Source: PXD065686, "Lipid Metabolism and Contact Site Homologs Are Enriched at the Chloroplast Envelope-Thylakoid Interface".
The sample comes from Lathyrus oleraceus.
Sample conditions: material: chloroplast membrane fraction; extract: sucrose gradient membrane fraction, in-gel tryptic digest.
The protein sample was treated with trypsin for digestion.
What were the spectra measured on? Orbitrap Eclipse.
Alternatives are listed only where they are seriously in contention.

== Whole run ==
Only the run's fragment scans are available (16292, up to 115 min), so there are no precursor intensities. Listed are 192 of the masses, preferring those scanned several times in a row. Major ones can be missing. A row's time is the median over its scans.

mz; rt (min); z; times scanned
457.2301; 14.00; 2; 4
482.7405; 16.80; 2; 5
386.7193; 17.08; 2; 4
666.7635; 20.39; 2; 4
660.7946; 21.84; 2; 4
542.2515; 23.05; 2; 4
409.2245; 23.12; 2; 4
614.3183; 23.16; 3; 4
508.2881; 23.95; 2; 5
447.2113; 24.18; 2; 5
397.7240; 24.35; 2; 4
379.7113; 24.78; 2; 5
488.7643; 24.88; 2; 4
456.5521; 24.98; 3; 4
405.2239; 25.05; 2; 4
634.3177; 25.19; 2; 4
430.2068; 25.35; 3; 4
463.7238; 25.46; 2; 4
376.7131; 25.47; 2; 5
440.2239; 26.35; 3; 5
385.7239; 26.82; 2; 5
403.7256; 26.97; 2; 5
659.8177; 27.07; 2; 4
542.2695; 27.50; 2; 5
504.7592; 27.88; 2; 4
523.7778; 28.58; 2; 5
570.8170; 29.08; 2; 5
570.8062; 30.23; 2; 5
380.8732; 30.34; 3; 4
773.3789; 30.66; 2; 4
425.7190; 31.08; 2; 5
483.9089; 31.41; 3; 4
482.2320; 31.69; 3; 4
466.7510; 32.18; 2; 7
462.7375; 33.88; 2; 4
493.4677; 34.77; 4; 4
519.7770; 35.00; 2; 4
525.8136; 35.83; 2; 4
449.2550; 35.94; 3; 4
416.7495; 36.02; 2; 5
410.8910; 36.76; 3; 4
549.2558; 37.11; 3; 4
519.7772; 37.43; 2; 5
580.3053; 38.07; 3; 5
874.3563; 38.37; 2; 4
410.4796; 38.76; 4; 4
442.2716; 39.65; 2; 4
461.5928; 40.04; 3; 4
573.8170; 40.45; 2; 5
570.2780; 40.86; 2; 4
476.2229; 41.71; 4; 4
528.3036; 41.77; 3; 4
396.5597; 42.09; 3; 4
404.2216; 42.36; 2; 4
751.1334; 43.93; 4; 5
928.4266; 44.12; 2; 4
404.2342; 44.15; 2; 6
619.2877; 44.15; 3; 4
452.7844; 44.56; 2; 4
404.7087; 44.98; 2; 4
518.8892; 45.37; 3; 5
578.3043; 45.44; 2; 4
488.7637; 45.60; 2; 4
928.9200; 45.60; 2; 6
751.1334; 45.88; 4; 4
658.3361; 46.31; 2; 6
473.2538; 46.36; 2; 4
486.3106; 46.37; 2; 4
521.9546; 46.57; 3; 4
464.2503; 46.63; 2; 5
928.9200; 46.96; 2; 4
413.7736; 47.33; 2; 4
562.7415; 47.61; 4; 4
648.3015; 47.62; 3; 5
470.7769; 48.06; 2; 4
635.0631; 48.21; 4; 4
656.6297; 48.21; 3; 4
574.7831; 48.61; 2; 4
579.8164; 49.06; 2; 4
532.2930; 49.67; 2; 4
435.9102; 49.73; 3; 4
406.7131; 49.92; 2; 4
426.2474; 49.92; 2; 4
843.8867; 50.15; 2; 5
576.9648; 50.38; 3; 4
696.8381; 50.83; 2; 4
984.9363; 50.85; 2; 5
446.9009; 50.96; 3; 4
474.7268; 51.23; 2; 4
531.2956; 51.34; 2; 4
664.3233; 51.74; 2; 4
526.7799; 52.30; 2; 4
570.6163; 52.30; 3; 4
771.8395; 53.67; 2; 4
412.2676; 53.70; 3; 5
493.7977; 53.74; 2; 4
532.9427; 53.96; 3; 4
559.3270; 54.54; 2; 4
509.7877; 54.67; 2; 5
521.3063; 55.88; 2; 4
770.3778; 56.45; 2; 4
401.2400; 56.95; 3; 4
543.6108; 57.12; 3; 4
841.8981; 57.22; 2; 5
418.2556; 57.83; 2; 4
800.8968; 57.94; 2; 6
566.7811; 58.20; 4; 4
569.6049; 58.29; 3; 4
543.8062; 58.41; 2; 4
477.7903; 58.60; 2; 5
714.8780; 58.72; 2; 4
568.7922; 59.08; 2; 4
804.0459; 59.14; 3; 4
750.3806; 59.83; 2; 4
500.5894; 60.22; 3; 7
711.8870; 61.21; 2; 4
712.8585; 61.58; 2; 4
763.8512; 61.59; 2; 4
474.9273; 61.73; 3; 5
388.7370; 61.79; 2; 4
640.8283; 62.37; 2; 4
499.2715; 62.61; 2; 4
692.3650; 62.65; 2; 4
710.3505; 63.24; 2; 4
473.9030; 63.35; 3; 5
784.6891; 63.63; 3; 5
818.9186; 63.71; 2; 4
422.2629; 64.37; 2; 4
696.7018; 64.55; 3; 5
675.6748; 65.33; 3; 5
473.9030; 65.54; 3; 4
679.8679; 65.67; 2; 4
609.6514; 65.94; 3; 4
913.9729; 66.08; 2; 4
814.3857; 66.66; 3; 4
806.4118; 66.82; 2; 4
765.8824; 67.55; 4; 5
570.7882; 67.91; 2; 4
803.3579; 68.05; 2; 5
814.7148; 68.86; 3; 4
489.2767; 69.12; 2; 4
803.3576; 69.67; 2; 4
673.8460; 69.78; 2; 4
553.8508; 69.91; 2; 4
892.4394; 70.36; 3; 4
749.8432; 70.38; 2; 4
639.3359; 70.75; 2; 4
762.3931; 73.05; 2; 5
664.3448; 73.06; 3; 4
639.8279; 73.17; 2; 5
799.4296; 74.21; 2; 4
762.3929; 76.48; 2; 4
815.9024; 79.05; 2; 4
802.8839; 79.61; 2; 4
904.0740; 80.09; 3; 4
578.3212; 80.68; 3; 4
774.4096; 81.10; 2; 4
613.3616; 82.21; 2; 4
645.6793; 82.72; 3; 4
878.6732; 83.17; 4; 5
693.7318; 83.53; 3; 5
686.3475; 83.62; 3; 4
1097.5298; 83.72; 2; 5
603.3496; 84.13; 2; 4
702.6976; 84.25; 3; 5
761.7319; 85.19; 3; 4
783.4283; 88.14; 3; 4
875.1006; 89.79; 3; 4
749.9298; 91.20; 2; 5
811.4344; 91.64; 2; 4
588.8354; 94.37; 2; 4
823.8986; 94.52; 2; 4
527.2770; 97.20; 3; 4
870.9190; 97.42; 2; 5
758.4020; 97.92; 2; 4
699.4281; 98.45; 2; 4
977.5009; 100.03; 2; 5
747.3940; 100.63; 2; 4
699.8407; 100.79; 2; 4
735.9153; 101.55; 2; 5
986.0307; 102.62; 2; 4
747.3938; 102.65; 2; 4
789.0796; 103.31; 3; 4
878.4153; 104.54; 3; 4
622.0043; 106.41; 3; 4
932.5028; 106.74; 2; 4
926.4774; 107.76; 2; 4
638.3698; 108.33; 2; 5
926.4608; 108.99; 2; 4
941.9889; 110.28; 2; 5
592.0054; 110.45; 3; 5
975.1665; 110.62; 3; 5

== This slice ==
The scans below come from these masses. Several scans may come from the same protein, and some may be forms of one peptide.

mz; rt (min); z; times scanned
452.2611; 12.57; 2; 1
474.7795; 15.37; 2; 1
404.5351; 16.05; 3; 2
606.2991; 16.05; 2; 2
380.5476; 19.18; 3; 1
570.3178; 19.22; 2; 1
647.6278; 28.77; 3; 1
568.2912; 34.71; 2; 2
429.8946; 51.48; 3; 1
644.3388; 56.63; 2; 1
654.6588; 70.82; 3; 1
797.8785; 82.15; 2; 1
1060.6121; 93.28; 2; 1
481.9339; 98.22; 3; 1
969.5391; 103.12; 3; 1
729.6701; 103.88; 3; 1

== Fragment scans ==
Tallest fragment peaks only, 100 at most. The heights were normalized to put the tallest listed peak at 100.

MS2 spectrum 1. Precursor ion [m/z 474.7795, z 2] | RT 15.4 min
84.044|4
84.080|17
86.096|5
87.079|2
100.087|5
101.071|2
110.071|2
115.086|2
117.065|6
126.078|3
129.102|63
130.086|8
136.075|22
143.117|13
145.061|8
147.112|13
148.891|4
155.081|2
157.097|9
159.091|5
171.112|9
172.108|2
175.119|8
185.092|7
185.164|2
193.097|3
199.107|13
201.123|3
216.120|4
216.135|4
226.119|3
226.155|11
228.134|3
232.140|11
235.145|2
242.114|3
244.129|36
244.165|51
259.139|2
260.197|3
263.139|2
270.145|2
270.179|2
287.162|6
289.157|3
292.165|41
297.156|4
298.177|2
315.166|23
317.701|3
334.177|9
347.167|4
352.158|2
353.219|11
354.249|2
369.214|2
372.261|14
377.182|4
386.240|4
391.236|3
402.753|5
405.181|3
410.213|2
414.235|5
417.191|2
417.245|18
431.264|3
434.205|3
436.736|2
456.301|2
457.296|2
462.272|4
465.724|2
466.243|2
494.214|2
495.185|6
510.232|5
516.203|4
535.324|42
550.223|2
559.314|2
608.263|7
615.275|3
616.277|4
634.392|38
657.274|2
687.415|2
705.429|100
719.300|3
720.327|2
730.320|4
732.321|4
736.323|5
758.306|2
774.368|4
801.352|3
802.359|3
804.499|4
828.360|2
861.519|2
Explained peaks:
| m/z | ion |
|---|---|
| 147.112 | y1 |
| 244.165 | y2 |
| 372.261 | y3 |
| 535.324 | y4 |
| 634.392 | y5 |
| 317.701 | y5^2 |
| 705.429 | y6 |
| 353.219 | y6^2 |
| 804.499 | y7 |
| 402.753 | y7^2 |
| 861.519 | y8 |
| 431.264 | y8^2 |
| 145.061 | b2 |
| 244.129 | b3 |
| 315.166 | b4 |
| 414.235 | b5 |
| 129.102 | y1-H2O |
| 130.086 | y1-NH3 |
| 226.155 | y2-H2O |
| 354.249 | y3-H2O |
| 226.119 | b3-H2O |
| 297.156 | b4-H2O |
| 117.065 | a2 |
| 216.135 | a3 |
| 386.240 | a5 |
| 143.117 | internal VA-CO |
| 157.097 | internal GV |
| 171.112 | internal VA |
| 228.134 | internal GVA |
| 235.145 | internal VY-CO |
| 263.139 | internal VY |
| 270.179 | internal VAV |
| 292.165 | internal YK |
| 334.177 | internal AVY |
| 391.236 | internal VYK |
| 462.272 | internal AVYK |
| 84.080 | imm K-NH3 |
| 136.075 | imm Y |
Sequences that fit:
#1 SGVAVYKPK [0.99]
Protein: Protein LOW PSII ACCUMULATION 3 (KIW84_076939, A0A9D4W0I5)

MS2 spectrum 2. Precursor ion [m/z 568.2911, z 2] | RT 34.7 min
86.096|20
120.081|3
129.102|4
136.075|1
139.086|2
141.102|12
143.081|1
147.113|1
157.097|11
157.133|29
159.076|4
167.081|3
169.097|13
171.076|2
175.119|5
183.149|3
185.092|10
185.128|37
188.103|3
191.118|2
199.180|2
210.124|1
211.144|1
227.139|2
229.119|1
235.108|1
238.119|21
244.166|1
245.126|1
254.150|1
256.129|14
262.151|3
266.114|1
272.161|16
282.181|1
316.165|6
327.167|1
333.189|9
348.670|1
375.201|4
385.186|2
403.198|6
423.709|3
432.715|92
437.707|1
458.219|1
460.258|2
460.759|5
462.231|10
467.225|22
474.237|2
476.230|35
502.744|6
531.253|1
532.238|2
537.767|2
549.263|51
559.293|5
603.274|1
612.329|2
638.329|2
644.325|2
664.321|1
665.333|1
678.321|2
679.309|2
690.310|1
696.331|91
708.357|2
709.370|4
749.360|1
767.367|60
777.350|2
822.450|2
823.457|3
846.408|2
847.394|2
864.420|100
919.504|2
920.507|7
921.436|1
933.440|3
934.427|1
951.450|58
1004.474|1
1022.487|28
Explained peaks:
| m/z | ion |
|---|---|
| 175.119 | y1 |
| 262.151 | y2 |
| 333.189 | y3 |
| 462.231 | y4 |
| 549.263 | y5 |
| 696.331 | y6 |
| 348.670 | y6^2 |
| 767.367 | y7 |
| 864.420 | y8 |
| 432.715 | y8^2 |
| 951.450 | y9 |
| 476.230 | y9^2 |
| 1022.487 | y10 |
| 185.128 | b2 |
| 272.161 | b3 |
| 245.126 | y2-NH3 |
| 316.165 | y3-NH3 |
| 531.253 | y5-H2O |
| 532.238 | y5-NH3 |
| 678.321 | y6-H2O |
| 679.309 | y6-NH3 |
| 749.360 | y7-H2O |
| 846.408 | y8-H2O |
| 847.394 | y8-NH3 |
| 423.709 | y8-H2O^2 |
| 933.440 | y9-H2O |
| 934.427 | y9-NH3 |
| 467.225 | y9-H2O^2 |
| 1004.474 | y10-H2O |
| 502.744 | y10-H2O^2 |
| 254.150 | b3-H2O |
| 157.133 | a2 |
| 244.166 | a3 |
| 141.102 | internal PA-CO |
| 157.097 | internal SP-CO |
| 159.076 | internal AS |
| 167.081 | internal SP-H2O |
| 169.097 | internal PA |
| 185.092 | internal SP |
| 235.108 | internal FS |
| 238.119 | internal ASP-H2O |
| 256.129 | internal ASP |
| 327.167 | internal ASPA |
| 403.198 | internal SPAF |
| 603.274 | internal PAFSEA |
| 86.096 | imm L/I |
| 120.081 | imm F |
Sequences that fit:
#1 IASPAFSEASR [0.99]
Protein: Rhodanese domain-containing protein (KIW84_041506, A0A9D5ARN7)

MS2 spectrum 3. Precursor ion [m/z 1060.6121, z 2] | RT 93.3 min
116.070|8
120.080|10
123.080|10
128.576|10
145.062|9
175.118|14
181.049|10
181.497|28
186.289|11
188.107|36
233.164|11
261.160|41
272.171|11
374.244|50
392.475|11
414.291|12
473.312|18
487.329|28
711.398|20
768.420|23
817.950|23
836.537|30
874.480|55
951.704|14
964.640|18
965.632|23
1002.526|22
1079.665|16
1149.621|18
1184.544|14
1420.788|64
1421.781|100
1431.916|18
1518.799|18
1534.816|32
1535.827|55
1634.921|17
Explained peaks:
| m/z | ion |
|---|---|
| 175.118 | y1 |
| 272.171 | y2 |
| 836.537 | y8 |
| 964.640 | y9 |
| 1079.665 | y10 |
| 1420.788 | y13 |
| 1534.816 | y14 |
| 261.160 | b2 |
| 374.244 | b3 |
| 487.329 | b4 |
| 233.164 | a2 |
| 473.312 | internal FLLV |
| 120.080 | imm F |
| 1421.781 | y13 isotope |
| 1535.827 | y14 isotope |
Sequences that fit:
#1 LFLLVNPEDDKPVAVVVPR [0.99]
Protein: Zinc metalloprotease egy2 (KIW84_021136, A0A9D4YCN1)

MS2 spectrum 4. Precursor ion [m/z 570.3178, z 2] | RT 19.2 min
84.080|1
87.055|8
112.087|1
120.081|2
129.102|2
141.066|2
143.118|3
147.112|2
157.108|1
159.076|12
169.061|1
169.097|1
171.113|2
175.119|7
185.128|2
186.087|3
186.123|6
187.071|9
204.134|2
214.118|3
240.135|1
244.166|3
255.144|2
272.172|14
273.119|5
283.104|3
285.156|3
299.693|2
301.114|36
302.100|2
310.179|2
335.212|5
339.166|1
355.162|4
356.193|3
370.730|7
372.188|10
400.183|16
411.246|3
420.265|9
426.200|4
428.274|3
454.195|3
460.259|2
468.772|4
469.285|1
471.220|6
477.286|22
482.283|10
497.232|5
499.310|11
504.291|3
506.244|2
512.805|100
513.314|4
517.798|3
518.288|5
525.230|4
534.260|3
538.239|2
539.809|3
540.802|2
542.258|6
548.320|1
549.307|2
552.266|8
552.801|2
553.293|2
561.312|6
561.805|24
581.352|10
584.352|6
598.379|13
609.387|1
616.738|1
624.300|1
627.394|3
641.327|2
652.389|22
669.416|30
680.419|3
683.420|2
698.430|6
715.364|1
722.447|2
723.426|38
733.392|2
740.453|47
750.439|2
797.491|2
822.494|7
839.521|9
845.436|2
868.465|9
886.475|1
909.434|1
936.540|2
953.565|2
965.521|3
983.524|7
Explained peaks:
| m/z | ion |
|---|---|
| 175.119 | y1 |
| 272.172 | y2 |
| 428.274 | y3 |
| 499.310 | y4 |
| 598.379 | y5 |
| 299.693 | y5^2 |
| 669.416 | y6 |
| 335.212 | y6^2 |
| 740.453 | y7 |
| 370.730 | y7^2 |
| 839.521 | y8 |
| 420.265 | y8^2 |
| 953.565 | y9 |
| 477.286 | y9^2 |
| 512.805 | y10^2 |
| 187.071 | b2 |
| 301.114 | b3 |
| 400.183 | b4 |
| 471.220 | b5 |
| 542.258 | b6 |
| 641.327 | b7 |
| 868.465 | b9 |
| 965.521 | b10 |
| 157.108 | y1-H2O |
| 255.144 | y2-NH3 |
| 411.246 | y3-NH3 |
| 482.283 | y4-NH3 |
| 581.352 | y5-NH3 |
| 652.389 | y6-NH3 |
| 723.426 | y7-NH3 |
| 822.494 | y8-NH3 |
| 936.540 | y9-NH3 |
| 468.772 | y9-NH3^2 |
| 504.291 | y10-NH3^2 |
| 169.061 | b2-H2O |
| 283.104 | b3-H2O |
| 454.195 | b5-NH3 |
| 525.230 | b6-NH3 |
| 624.300 | b7-NH3 |
| 159.076 | a2 |
| 273.119 | a3 |
| 372.188 | a4 |
| 561.312 | precursor-H2O^2 |
| 561.805 | precursor-NH3^2 |
| 143.118 | internal VA-CO |
| 171.113 | internal VA |
| 186.087 | internal AN |
| 186.123 | internal NV-CO |
| 214.118 | internal NV |
| 285.156 | internal ANV |
| 356.193 | internal ANVA |
| 87.055 | imm N |
| 112.087 | imm R-NH3 |
Sequences that fit:
#1 DANVAAVARPR [0.99]
Protein: Rho termination factor-like N-terminal domain-containing protein (KIW84_061499, A0A9D5A4I8)

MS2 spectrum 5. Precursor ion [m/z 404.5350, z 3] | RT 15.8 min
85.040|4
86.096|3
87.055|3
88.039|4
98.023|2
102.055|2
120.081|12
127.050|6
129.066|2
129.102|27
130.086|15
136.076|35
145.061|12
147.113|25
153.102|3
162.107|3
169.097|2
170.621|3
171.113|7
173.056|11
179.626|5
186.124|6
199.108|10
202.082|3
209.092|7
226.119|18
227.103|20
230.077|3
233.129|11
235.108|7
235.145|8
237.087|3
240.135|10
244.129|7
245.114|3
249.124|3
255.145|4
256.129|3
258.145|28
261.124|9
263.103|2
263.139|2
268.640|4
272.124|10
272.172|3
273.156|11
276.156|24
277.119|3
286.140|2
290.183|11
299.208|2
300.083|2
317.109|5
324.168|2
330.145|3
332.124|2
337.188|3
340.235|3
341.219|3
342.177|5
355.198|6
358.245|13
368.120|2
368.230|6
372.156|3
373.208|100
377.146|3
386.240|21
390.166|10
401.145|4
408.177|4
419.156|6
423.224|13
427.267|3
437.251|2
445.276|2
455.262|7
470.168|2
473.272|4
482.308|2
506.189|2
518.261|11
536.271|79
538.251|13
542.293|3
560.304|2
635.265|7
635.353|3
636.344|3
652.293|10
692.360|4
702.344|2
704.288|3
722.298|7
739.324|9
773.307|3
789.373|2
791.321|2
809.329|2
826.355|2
Explained peaks:
| m/z | ion |
|---|---|
| 147.113 | y1 |
| 276.156 | y2 |
| 423.224 | y3 |
| 538.251 | y4 |
| 652.293 | y5 |
| 739.324 | y6 |
| 826.355 | y7 |
| 186.124 | b2 |
| 273.156 | b3 |
| 386.240 | b4 |
| 473.272 | b5 |
| 560.304 | b6 |
| 789.373 | b8 |
| 129.102 | y1-H2O |
| 130.086 | y1-NH3 |
| 258.145 | y2-H2O |
| 635.265 | y5-NH3 |
| 722.298 | y6-NH3 |
| 809.329 | y7-NH3 |
| 169.097 | b2-NH3 |
| 255.145 | b3-H2O |
| 256.129 | b3-NH3 |
| 368.230 | b4-H2O |
| 455.262 | b5-H2O |
| 542.293 | b6-H2O |
| 358.245 | a4 |
| 445.276 | a5 |
| 317.109 | internal SND |
| 377.146 | internal NDF |
| 506.189 | internal NDFE |
| 86.096 | imm L/I |
| 87.055 | imm N |
| 88.039 | imm D |
| 102.055 | imm E |
| 120.081 | imm F |
Sequences that fit:
#1 KGSISSNDFEK [0.99]
Protein: Outer envelope pore protein 16, chloroplastic (OEP16, Q41050)
Further peaks fit a co-eluting peptide: DGVYPEK/2 at m/z 404.20, with b2 173.056, b3 272.124, y3 373.208, y4 536.271, y6 692.360

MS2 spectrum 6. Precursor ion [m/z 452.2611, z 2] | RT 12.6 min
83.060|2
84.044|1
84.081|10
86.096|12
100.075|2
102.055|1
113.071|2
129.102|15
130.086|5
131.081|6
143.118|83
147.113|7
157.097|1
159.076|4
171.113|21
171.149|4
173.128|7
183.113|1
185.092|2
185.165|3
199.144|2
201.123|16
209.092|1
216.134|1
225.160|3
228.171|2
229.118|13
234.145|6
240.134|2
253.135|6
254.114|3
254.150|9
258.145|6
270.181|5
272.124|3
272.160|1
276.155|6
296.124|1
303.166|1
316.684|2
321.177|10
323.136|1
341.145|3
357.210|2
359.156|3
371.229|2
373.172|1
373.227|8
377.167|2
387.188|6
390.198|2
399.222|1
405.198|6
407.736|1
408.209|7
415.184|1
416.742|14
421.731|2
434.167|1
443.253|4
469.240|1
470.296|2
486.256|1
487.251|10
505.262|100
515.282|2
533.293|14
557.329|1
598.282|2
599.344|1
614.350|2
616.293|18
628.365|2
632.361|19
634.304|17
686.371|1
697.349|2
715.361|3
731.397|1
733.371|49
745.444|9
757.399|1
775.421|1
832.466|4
Explained peaks:
| m/z | ion |
|---|---|
| 147.113 | y1 |
| 276.155 | y2 |
| 405.198 | y3 |
| 533.293 | y4 |
| 632.361 | y5 |
| 316.684 | y5^2 |
| 745.444 | y6 |
| 373.227 | y6^2 |
| 416.742 | y7^2 |
| 159.076 | b2 |
| 272.160 | b3 |
| 371.229 | b4 |
| 628.365 | b6 |
| 129.102 | y1-H2O |
| 130.086 | y1-NH3 |
| 258.145 | y2-H2O |
| 387.188 | y3-H2O |
| 515.282 | y4-H2O |
| 614.350 | y5-H2O |
| 407.736 | y7-H2O^2 |
| 254.150 | b3-H2O |
| 131.081 | a2 |
| 443.253 | precursor-H2O^2 |
| 470.296 | internal LVKE |
| 486.256 | internal VKEE |
| 84.044 | imm E-H2O |
| 84.081 | imm K-NH3 |
| 86.096 | imm L/I |
| 102.055 | imm E |
Sequences that fit:
#1 ASLVKEEK [0.99]
Protein: Rho termination factor-like N-terminal domain-containing protein (KIW84_061499, A0A9D5A4I8)
Further peaks fit a co-eluting peptide: AVVEPSSSK/2 at m/z 452.24, with b2 171.113, y2 234.145, b3 270.181, y3 321.177, b4 399.222, y4 408.209, y5 505.262, y6 634.304, y7 733.371

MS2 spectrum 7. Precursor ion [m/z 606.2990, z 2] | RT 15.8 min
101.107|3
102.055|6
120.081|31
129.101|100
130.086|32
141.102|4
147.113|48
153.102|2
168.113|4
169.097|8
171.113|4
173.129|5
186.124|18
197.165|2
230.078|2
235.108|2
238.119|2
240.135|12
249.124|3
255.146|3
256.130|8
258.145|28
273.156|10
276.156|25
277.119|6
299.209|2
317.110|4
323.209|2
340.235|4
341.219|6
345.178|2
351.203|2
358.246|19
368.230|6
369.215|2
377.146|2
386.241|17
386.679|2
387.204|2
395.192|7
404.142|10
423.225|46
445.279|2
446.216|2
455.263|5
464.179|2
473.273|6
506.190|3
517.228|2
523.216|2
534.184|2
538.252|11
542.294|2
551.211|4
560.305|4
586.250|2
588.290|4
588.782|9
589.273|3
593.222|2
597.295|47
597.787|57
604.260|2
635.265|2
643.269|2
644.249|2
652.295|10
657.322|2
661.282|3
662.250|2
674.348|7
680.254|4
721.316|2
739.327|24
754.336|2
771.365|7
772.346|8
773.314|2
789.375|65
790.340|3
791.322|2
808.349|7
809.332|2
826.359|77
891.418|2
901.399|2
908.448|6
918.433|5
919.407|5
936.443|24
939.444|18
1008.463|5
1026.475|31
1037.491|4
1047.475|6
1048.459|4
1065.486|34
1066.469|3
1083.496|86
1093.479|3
The same neutral mass as scan 5, in a different charge state and at about the same time. The peaks in common include scan 5's b8, y1, y2, y3, y4, y5, y6 and y7.
Explained peaks:
| m/z | ion |
|---|---|
| 147.113 | y1 |
| 276.156 | y2 |
| 423.225 | y3 |
| 538.252 | y4 |
| 652.295 | y5 |
| 739.327 | y6 |
| 826.359 | y7 |
| 939.444 | y8 |
| 1026.475 | y9 |
| 1083.496 | y10 |
| 186.124 | b2 |
| 273.156 | b3 |
| 386.241 | b4 |
| 473.273 | b5 |
| 560.305 | b6 |
| 674.348 | b7 |
| 789.375 | b8 |
| 395.192 | b8^2 |
| 936.443 | b9 |
| 1065.486 | b10 |
| 129.101 | y1-H2O |
| 130.086 | y1-NH3 |
| 258.145 | y2-H2O |
| 635.265 | y5-NH3 |
| 721.316 | y6-H2O |
| 808.349 | y7-H2O |
| 809.332 | y7-NH3 |
| 1008.463 | y9-H2O |
| 1066.469 | y10-NH3 |
| 168.113 | b2-H2O |
| 169.097 | b2-NH3 |
| 255.146 | b3-H2O |
| 256.130 | b3-NH3 |
| 368.230 | b4-H2O |
| 369.215 | b4-NH3 |
| 455.263 | b5-H2O |
| 542.294 | b6-H2O |
| 657.322 | b7-NH3 |
| 771.365 | b8-H2O |
| 772.346 | b8-NH3 |
| 386.679 | b8-NH3^2 |
| 918.433 | b9-H2O |
| 1047.475 | b10-H2O |
| 1048.459 | b10-NH3 |
| 101.107 | a1 |
| 358.246 | a4 |
| 445.279 | a5 |
| 908.448 | a9 |
| 1037.491 | a10 |
| 597.295 | precursor-H2O^2 |
| 597.787 | precursor-NH3^2 |
| 230.078 | internal ND |
| 249.124 | internal FE-CO |
| 277.119 | internal FE |
| 317.110 | internal SND |
| 345.178 | internal GSIS |
| 377.146 | internal NDF |
| 404.142 | internal SSND |
| 464.179 | internal SNDF |
| 506.190 | internal NDFE |
| 102.055 | imm E |
| 120.081 | imm F |
Sequences that fit:
#1 KGSISSNDFEK [0.99]
Protein: Outer envelope pore protein 16, chloroplastic (OEP16, Q41050)

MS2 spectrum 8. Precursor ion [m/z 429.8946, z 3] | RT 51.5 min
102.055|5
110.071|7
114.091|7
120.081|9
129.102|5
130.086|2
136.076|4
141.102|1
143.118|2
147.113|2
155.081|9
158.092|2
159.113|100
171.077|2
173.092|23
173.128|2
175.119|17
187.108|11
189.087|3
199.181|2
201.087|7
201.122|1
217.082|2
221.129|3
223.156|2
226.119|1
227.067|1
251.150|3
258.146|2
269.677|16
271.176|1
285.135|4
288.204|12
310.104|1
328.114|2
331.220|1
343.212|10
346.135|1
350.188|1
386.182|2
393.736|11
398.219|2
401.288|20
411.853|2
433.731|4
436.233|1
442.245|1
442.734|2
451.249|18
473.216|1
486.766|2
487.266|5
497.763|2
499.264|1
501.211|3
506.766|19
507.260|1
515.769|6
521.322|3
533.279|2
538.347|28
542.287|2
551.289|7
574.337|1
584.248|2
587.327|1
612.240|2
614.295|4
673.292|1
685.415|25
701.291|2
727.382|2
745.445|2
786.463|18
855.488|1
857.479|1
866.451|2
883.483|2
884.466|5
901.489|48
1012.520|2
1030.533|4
Explained peaks:
| m/z | ion |
|---|---|
| 175.119 | y1 |
| 288.204 | y2 |
| 401.288 | y3 |
| 538.347 | y4 |
| 269.677 | y4^2 |
| 685.415 | y5 |
| 343.212 | y5^2 |
| 786.463 | y6 |
| 393.736 | y6^2 |
| 901.489 | y7 |
| 451.249 | y7^2 |
| 1030.533 | y8 |
| 515.769 | y8^2 |
| 551.289 | y9^2 |
| 187.108 | b2 |
| 258.146 | b3 |
| 158.092 | y1-NH3 |
| 271.176 | y2-NH3 |
| 521.322 | y4-NH3 |
| 883.483 | y7-H2O |
| 884.466 | y7-NH3 |
| 442.245 | y7-H2O^2 |
| 442.734 | y7-NH3^2 |
| 1012.520 | y8-H2O |
| 506.766 | y8-H2O^2 |
| 507.260 | y8-NH3^2 |
| 542.287 | y9-H2O^2 |
| 159.113 | a2 |
| 173.092 | internal AE-CO |
| 189.087 | internal DT-CO |
| 201.087 | internal AE |
| 217.082 | internal DT |
| 223.156 | internal HI-CO |
| 251.150 | internal HI |
| 285.135 | internal FH |
| 386.182 | internal TFH |
| 398.219 | internal FHI |
| 499.264 | internal TFHI |
| 501.211 | internal DTFH |
| 102.055 | imm E |
| 110.071 | imm H |
| 120.081 | imm F |
Sequences that fit:
#1 SVAEDTFHIIR [0.99]
Protein: Outer envelope pore protein 16, chloroplastic (OEP16, Q41050)

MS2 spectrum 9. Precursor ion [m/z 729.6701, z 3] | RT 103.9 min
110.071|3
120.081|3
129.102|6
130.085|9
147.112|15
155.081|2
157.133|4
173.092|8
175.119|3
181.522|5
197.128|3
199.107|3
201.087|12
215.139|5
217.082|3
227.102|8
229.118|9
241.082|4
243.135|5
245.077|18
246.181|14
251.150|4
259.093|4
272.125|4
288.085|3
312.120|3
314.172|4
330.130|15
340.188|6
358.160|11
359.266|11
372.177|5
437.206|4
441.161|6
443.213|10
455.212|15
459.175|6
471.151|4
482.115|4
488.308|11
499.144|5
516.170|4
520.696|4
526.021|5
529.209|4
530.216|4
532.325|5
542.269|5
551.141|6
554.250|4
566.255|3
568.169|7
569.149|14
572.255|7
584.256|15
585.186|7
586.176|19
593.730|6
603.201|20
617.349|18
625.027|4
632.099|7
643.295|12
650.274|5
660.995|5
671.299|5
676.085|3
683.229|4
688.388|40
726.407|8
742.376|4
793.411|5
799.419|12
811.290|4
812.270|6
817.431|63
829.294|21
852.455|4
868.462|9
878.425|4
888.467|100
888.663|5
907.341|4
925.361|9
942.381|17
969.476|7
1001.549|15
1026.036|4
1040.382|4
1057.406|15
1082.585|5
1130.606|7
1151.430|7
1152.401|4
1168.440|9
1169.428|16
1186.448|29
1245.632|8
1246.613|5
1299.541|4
Explained peaks: nothing assigned
Sequences that fit: no reliable match

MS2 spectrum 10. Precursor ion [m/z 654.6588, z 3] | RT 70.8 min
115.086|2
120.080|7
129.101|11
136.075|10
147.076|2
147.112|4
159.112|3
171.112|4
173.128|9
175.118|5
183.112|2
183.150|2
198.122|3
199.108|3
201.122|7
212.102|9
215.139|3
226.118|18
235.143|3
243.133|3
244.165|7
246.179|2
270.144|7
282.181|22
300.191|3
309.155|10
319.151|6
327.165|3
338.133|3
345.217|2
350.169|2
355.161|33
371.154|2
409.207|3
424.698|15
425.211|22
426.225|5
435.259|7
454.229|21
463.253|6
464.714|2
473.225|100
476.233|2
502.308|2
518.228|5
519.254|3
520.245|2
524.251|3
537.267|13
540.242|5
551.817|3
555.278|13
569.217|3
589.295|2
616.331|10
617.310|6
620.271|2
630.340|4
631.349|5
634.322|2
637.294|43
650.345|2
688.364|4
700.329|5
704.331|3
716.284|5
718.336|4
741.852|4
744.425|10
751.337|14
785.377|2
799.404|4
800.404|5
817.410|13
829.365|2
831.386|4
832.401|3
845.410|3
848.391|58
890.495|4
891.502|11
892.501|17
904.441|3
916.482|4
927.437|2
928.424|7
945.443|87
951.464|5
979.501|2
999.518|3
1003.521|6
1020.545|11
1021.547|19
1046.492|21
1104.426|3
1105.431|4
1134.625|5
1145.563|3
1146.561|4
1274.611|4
Explained peaks:
| m/z | ion |
|---|---|
| 175.118 | y1 |
| 425.211 | y3 |
| 540.242 | y4 |
| 637.294 | y5 |
| 319.151 | y5^2 |
| 751.337 | y6 |
| 848.391 | y7 |
| 424.698 | y7^2 |
| 945.443 | y8 |
| 473.225 | y8^2 |
| 1046.492 | y9 |
| 1145.563 | y10 |
| 1274.611 | y11 |
| 201.122 | b2 |
| 300.191 | b3 |
| 463.253 | b4 |
| 688.364 | b6 |
| 817.410 | b7 |
| 916.482 | b8 |
| 620.271 | y5-NH3 |
| 927.437 | y8-H2O |
| 928.424 | y8-NH3 |
| 464.714 | y8-NH3^2 |
| 741.852 | y13-NH3^2 |
| 183.112 | b2-H2O |
| 282.181 | b3-H2O |
| 799.404 | b7-H2O |
| 999.518 | b9-H2O |
| 173.128 | a2 |
| 435.259 | a4 |
| 171.112 | internal TP-CO |
| 198.122 | internal PQ-CO |
| 199.108 | internal TP |
| 212.102 | internal PN |
| 226.118 | internal PQ |
| 309.155 | internal PPN |
| 350.169 | internal SVY |
| 355.161 | internal PQE |
| 454.229 | internal PQEV |
| 518.228 | internal YPQE |
| 555.278 | internal PQEVT |
| 136.075 | imm Y |
| 1146.561 | y10 isotope |
Sequences that fit:
#1 ISVYPQEVTPPNPDSYR [0.99]
Protein: Large ribosomal subunit protein bL27c (KIW84_056036, A0A9D5AM20)

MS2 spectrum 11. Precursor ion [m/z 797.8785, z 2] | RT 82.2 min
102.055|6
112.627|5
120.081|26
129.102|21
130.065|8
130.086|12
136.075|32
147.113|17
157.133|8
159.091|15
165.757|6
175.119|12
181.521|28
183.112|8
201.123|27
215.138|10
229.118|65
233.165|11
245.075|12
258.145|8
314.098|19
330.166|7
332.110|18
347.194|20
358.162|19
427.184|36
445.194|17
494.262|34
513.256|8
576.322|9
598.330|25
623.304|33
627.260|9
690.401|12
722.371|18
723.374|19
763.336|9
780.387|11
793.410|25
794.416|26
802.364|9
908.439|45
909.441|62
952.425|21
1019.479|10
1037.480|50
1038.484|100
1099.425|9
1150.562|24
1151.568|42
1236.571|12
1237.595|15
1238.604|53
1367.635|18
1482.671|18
Explained peaks:
| m/z | ion |
|---|---|
| 147.113 | y1 |
| 347.194 | y3 |
| 494.262 | y4 |
| 623.304 | y5 |
| 722.371 | y6 |
| 793.410 | y7 |
| 908.439 | y8 |
| 1037.480 | y9 |
| 1150.562 | y10 |
| 1237.595 | y11 |
| 229.118 | b2 |
| 358.162 | b3 |
| 445.194 | b4 |
| 129.102 | y1-H2O |
| 130.086 | y1-NH3 |
| 258.145 | y2-H2O |
| 427.184 | b4-H2O |
| 201.123 | a2 |
| 330.166 | a3 |
| 245.075 | internal DE |
| 314.098 | internal DES-H2O |
| 332.110 | internal DES |
| 102.055 | imm E |
| 120.081 | imm F |
Sequences that fit:
#1 IDESLEDAVEFAEK [0.99]
Protein: a variant or close relative of Pyruvate dehydrogenase E1 component subunit alpha (KIW84_030066, A0A9D4XM73)

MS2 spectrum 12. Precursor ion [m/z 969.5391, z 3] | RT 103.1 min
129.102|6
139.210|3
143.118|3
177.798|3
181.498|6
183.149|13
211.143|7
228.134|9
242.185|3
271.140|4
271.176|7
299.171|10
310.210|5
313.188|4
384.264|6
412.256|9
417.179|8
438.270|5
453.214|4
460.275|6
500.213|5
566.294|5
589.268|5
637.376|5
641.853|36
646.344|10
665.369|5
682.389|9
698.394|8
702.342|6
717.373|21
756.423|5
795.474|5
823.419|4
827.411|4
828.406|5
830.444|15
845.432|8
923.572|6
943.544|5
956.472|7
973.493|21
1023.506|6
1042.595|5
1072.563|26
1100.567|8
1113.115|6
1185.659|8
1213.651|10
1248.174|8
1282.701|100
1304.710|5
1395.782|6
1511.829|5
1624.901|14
Explained peaks:
| m/z | ion |
|---|---|
| 460.275 | y4 |
| 646.344 | y6 |
| 717.373 | y7 |
| 845.432 | y8 |
| 973.493 | y9 |
| 1072.563 | y10 |
| 1185.659 | y11 |
| 1282.701 | y12 |
| 641.853 | y12^2 |
| 1395.782 | y13 |
| 698.394 | y13^2 |
| 1113.115 | y21^2 |
| 1248.174 | y24^2 |
| 1304.710 | y25^2 |
| 228.134 | b3 |
| 299.171 | b4 |
| 412.256 | b5 |
| 682.389 | b8 |
| 795.474 | b9 |
| 923.572 | b10 |
| 1511.829 | b16 |
| 756.423 | b16^2 |
| 1624.901 | b17 |
| 129.102 | y1-H2O |
| 242.185 | y2-H2O |
| 828.406 | y8-NH3 |
| 956.472 | y9-NH3 |
| 566.294 | b7-NH3 |
| 665.369 | b8-NH3 |
| 143.118 | a2 |
| 271.176 | a4 |
| 183.149 | internal LP-CO |
| 211.143 | internal LP |
| 271.140 | internal GNV |
| 310.210 | internal PIV |
| 313.188 | internal AGAI |
| 417.179 | internal PGFD |
| 438.270 | internal PIVQ |
Sequences that fit:
#1 VAGAIGNVLKPGFDTALPIVQQAGEEALK [0.99]
Protein: Rhodanese domain-containing protein (KIW84_041506, A0A9D5ARN7)

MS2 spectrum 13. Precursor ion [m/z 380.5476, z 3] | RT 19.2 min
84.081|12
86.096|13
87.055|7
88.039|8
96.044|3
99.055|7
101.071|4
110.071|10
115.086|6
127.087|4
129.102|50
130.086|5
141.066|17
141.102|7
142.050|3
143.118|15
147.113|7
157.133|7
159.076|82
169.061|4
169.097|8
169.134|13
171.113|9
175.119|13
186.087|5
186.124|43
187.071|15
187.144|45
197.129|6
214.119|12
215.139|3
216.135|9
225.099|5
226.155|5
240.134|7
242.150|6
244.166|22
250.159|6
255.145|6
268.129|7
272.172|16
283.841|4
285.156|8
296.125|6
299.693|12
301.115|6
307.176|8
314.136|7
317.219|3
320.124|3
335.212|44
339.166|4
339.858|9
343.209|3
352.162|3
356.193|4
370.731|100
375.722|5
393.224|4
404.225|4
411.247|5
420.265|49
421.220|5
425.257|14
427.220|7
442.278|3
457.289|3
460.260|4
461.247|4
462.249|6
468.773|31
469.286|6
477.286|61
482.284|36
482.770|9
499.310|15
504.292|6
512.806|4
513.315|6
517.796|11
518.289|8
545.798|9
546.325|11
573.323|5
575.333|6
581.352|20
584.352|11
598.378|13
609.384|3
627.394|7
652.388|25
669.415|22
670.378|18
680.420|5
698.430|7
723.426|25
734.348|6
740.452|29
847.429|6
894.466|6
The same neutral mass as scan 4, in a different charge state and at about the same time. Recurring here: scan 4's y5^2, y6, y6^2, y7, y7^2, y8^2, y9^2 and y10^2.
Explained peaks:
| m/z | ion |
|---|---|
| 175.119 | y1 |
| 272.172 | y2 |
| 499.310 | y4 |
| 250.159 | y4^2 |
| 598.378 | y5 |
| 299.693 | y5^2 |
| 669.415 | y6 |
| 335.212 | y6^2 |
| 740.452 | y7 |
| 370.731 | y7^2 |
| 420.265 | y8^2 |
| 477.286 | y9^2 |
| 512.806 | y10^2 |
| 187.071 | b2 |
| 301.115 | b3 |
| 255.145 | y2-NH3 |
| 411.247 | y3-NH3 |
| 482.284 | y4-NH3 |
| 581.352 | y5-NH3 |
| 652.388 | y6-NH3 |
| 723.426 | y7-NH3 |
| 468.773 | y9-NH3^2 |
| 504.292 | y10-NH3^2 |
| 169.061 | b2-H2O |
| 88.039 | a1 |
| 159.076 | a2 |
| 143.118 | internal VA-CO |
| 171.113 | internal VA |
| 186.087 | internal AN |
| 186.124 | internal NV-CO |
| 214.119 | internal NV |
| 242.150 | internal VAA |
| 285.156 | internal ANV |
| 356.193 | internal ANVA |
| 87.055 | imm N |
Sequences that fit:
#1 DANVAAVARPR [0.99]
Protein: Rho termination factor-like N-terminal domain-containing protein (KIW84_061499, A0A9D5A4I8)

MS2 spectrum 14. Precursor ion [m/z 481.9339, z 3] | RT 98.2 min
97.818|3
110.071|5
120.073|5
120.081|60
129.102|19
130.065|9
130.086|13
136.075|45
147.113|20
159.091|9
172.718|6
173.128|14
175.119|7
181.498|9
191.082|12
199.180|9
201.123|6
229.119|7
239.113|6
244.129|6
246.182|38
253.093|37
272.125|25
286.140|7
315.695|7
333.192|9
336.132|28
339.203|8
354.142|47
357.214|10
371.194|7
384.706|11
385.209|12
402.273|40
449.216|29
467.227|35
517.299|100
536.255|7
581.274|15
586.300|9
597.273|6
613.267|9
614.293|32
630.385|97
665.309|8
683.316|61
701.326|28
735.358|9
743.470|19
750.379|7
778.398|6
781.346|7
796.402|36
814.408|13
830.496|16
Explained peaks:
| m/z | ion |
|---|---|
| 147.113 | y1 |
| 246.182 | y2 |
| 173.128 | y3^2 |
| 402.273 | y4 |
| 517.299 | y5 |
| 630.385 | y6 |
| 315.695 | y6^2 |
| 743.470 | y7 |
| 830.496 | y8 |
| 253.093 | b2 |
| 354.142 | b3 |
| 467.227 | b4 |
| 614.293 | b5 |
| 701.326 | b6 |
| 814.408 | b7 |
| 129.102 | y1-H2O |
| 130.086 | y1-NH3 |
| 336.132 | b3-H2O |
| 449.216 | b4-H2O |
| 683.316 | b6-H2O |
| 796.402 | b7-H2O |
| 586.300 | a5 |
| 201.123 | internal SL |
| 229.119 | internal ID |
| 239.113 | internal HT |
| 272.125 | internal DGV |
| 286.140 | internal IDG |
| 371.194 | internal DGVV |
| 385.209 | internal IDGV |
| 110.071 | imm H |
| 120.081 | imm F |
Sequences that fit:
#1 DHTIFSLIDGVVK [0.99]
Protein: Large ribosomal subunit protein bL27c (KIW84_056036, A0A9D5AM20)

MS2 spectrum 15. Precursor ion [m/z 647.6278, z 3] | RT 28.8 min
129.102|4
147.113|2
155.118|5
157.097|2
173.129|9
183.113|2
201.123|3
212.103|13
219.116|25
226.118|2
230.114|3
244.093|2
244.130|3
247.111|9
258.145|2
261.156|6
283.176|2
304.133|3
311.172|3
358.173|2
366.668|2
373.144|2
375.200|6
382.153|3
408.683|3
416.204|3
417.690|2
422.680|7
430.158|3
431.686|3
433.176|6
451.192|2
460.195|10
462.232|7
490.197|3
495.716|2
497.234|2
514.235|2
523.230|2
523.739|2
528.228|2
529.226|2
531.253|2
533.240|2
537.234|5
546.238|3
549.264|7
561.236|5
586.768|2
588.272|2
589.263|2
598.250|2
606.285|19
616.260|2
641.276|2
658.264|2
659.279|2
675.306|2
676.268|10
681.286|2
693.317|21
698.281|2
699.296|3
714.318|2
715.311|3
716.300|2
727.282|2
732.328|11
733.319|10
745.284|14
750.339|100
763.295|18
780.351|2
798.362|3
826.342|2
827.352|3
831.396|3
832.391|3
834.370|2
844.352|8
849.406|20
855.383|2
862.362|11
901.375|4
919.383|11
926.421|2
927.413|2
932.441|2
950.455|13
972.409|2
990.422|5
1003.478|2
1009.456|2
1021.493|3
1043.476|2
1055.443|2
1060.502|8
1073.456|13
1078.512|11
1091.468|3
Explained peaks: nothing assigned
Sequences that fit: unassigned
A peptide near this m/z would explain some peaks: M[Oxidation]VGEGADSVGATVGSGSSNNK/3 at m/z 647.29, with y1 147.113, b2 247.111, y2 261.156, b3 304.133, y3 375.200, b4 433.176, y4 462.232, b5 490.197, y5 549.264, b6 561.236, y6 606.285, y7 693.317, y8 750.339, b8 763.295, y9 849.406, b9 862.362, b10 919.383, y10 950.455, b11 990.422, y11 1021.493, y12 1078.512, b12 1091.468

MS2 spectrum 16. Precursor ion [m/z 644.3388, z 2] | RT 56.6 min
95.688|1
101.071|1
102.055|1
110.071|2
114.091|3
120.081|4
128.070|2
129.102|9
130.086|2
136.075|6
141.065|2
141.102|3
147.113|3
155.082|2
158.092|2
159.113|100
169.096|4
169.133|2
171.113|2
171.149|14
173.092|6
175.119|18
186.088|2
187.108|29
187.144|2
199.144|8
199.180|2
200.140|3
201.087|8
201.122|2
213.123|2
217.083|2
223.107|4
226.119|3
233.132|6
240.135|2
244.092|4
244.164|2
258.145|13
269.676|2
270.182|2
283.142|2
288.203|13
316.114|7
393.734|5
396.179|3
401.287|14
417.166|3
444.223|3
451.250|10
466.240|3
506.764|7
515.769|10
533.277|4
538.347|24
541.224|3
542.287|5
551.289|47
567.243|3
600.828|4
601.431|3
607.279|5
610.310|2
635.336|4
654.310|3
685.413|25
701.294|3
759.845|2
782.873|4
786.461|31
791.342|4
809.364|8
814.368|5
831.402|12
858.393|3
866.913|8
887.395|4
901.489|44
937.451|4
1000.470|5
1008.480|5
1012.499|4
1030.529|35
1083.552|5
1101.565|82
Same neutral mass as scan 8, in a different charge state, but 5 min later. Recurring here: that scan's y5, y6, y6^2, y7, y7^2, y8, y8^2 and y9^2.
Explained peaks:
| m/z | ion |
|---|---|
| 175.119 | y1 |
| 288.203 | y2 |
| 401.287 | y3 |
| 538.347 | y4 |
| 685.413 | y5 |
| 786.461 | y6 |
| 393.734 | y6^2 |
| 901.489 | y7 |
| 451.250 | y7^2 |
| 1030.529 | y8 |
| 515.769 | y8^2 |
| 1101.565 | y9 |
| 551.289 | y9^2 |
| 600.828 | y10^2 |
| 187.108 | b2 |
| 258.145 | b3 |
| 887.395 | b8 |
| 1000.470 | b9 |
| 158.092 | y1-NH3 |
| 506.764 | y8-H2O^2 |
| 1083.552 | y9-H2O |
| 542.287 | y9-H2O^2 |
| 169.096 | b2-H2O |
| 240.135 | b3-H2O |
| 159.113 | a2 |
| 635.336 | precursor-H2O^2 |
| 171.113 | internal VA |
| 173.092 | internal AE-CO |
| 201.087 | internal AE |
| 217.083 | internal DT |
| 316.114 | internal AED |
| 102.055 | imm E |
| 110.071 | imm H |
| 120.081 | imm F |
Sequences that fit:
#1 SVAEDTFHIIR [0.99]
Protein: Outer envelope pore protein 16, chloroplastic (OEP16, Q41050)

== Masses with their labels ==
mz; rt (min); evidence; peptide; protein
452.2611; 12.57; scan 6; ASLVKEEK; Rho termination factor-like N-terminal domain-containing protein (A0A9D5A4I8)
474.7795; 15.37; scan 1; SGVAVYKPK; Protein LOW PSII ACCUMULATION 3 (A0A9D4W0I5)
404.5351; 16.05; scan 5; KGSISSNDFEK; OEP16
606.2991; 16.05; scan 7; KGSISSNDFEK; OEP16
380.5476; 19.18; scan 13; DANVAAVARPR; Rho termination factor-like N-terminal domain-containing protein (A0A9D5A4I8)
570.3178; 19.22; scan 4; DANVAAVARPR; Rho termination factor-like N-terminal domain-containing protein (A0A9D5A4I8)
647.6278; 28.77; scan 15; unknown; -
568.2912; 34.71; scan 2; IASPAFSEASR; Rhodanese domain-containing protein (A0A9D5ARN7)
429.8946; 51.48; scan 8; SVAEDTFHIIR; OEP16
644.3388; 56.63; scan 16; SVAEDTFHIIR; OEP16
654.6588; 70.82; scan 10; ISVYPQEVTPPNPDSYR; Large ribosomal subunit protein bL27c (A0A9D5AM20)
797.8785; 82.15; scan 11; IDESLEDAVEFAEK; a variant or close relative of Pyruvate dehydrogenase E1 component subunit alpha (A0A9D4XM73)
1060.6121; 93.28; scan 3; LFLLVNPEDDKPVAVVVPR; Zinc metalloprotease egy2 (A0A9D4YCN1)
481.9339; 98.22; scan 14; DHTIFSLIDGVVK; Large ribosomal subunit protein bL27c (A0A9D5AM20)
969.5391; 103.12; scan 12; VAGAIGNVLKPGFDTALPIVQQAGEEALK; Rhodanese domain-containing protein (A0A9D5ARN7)
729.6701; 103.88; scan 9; unknown; -

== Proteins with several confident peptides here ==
- Scans 2 and 12: 2 peptides of Rhodanese domain-containing protein (KIW84_041506, A0A9D5ARN7). These scans cover residues 93-132 of its 389 residues.
- Scans 4, 6 and 13: 2 peptides of Rho termination factor-like N-terminal domain-containing protein (KIW84_061499, A0A9D5A4I8). These scans cover residues 148-155 and 229-239 of its 374 residues.
- Scans 5, 7, 8 and 16: 2 peptides of Outer envelope pore protein 16, chloroplastic (OEP16, Q41050). These scans cover residues 44-65 of its 146 residues.
- Scans 10 and 14: 2 peptides of Large ribosomal subunit protein bL27c (KIW84_056036, A0A9D5AM20). These scans cover residues 113-125 and 136-152 of its 198 residues.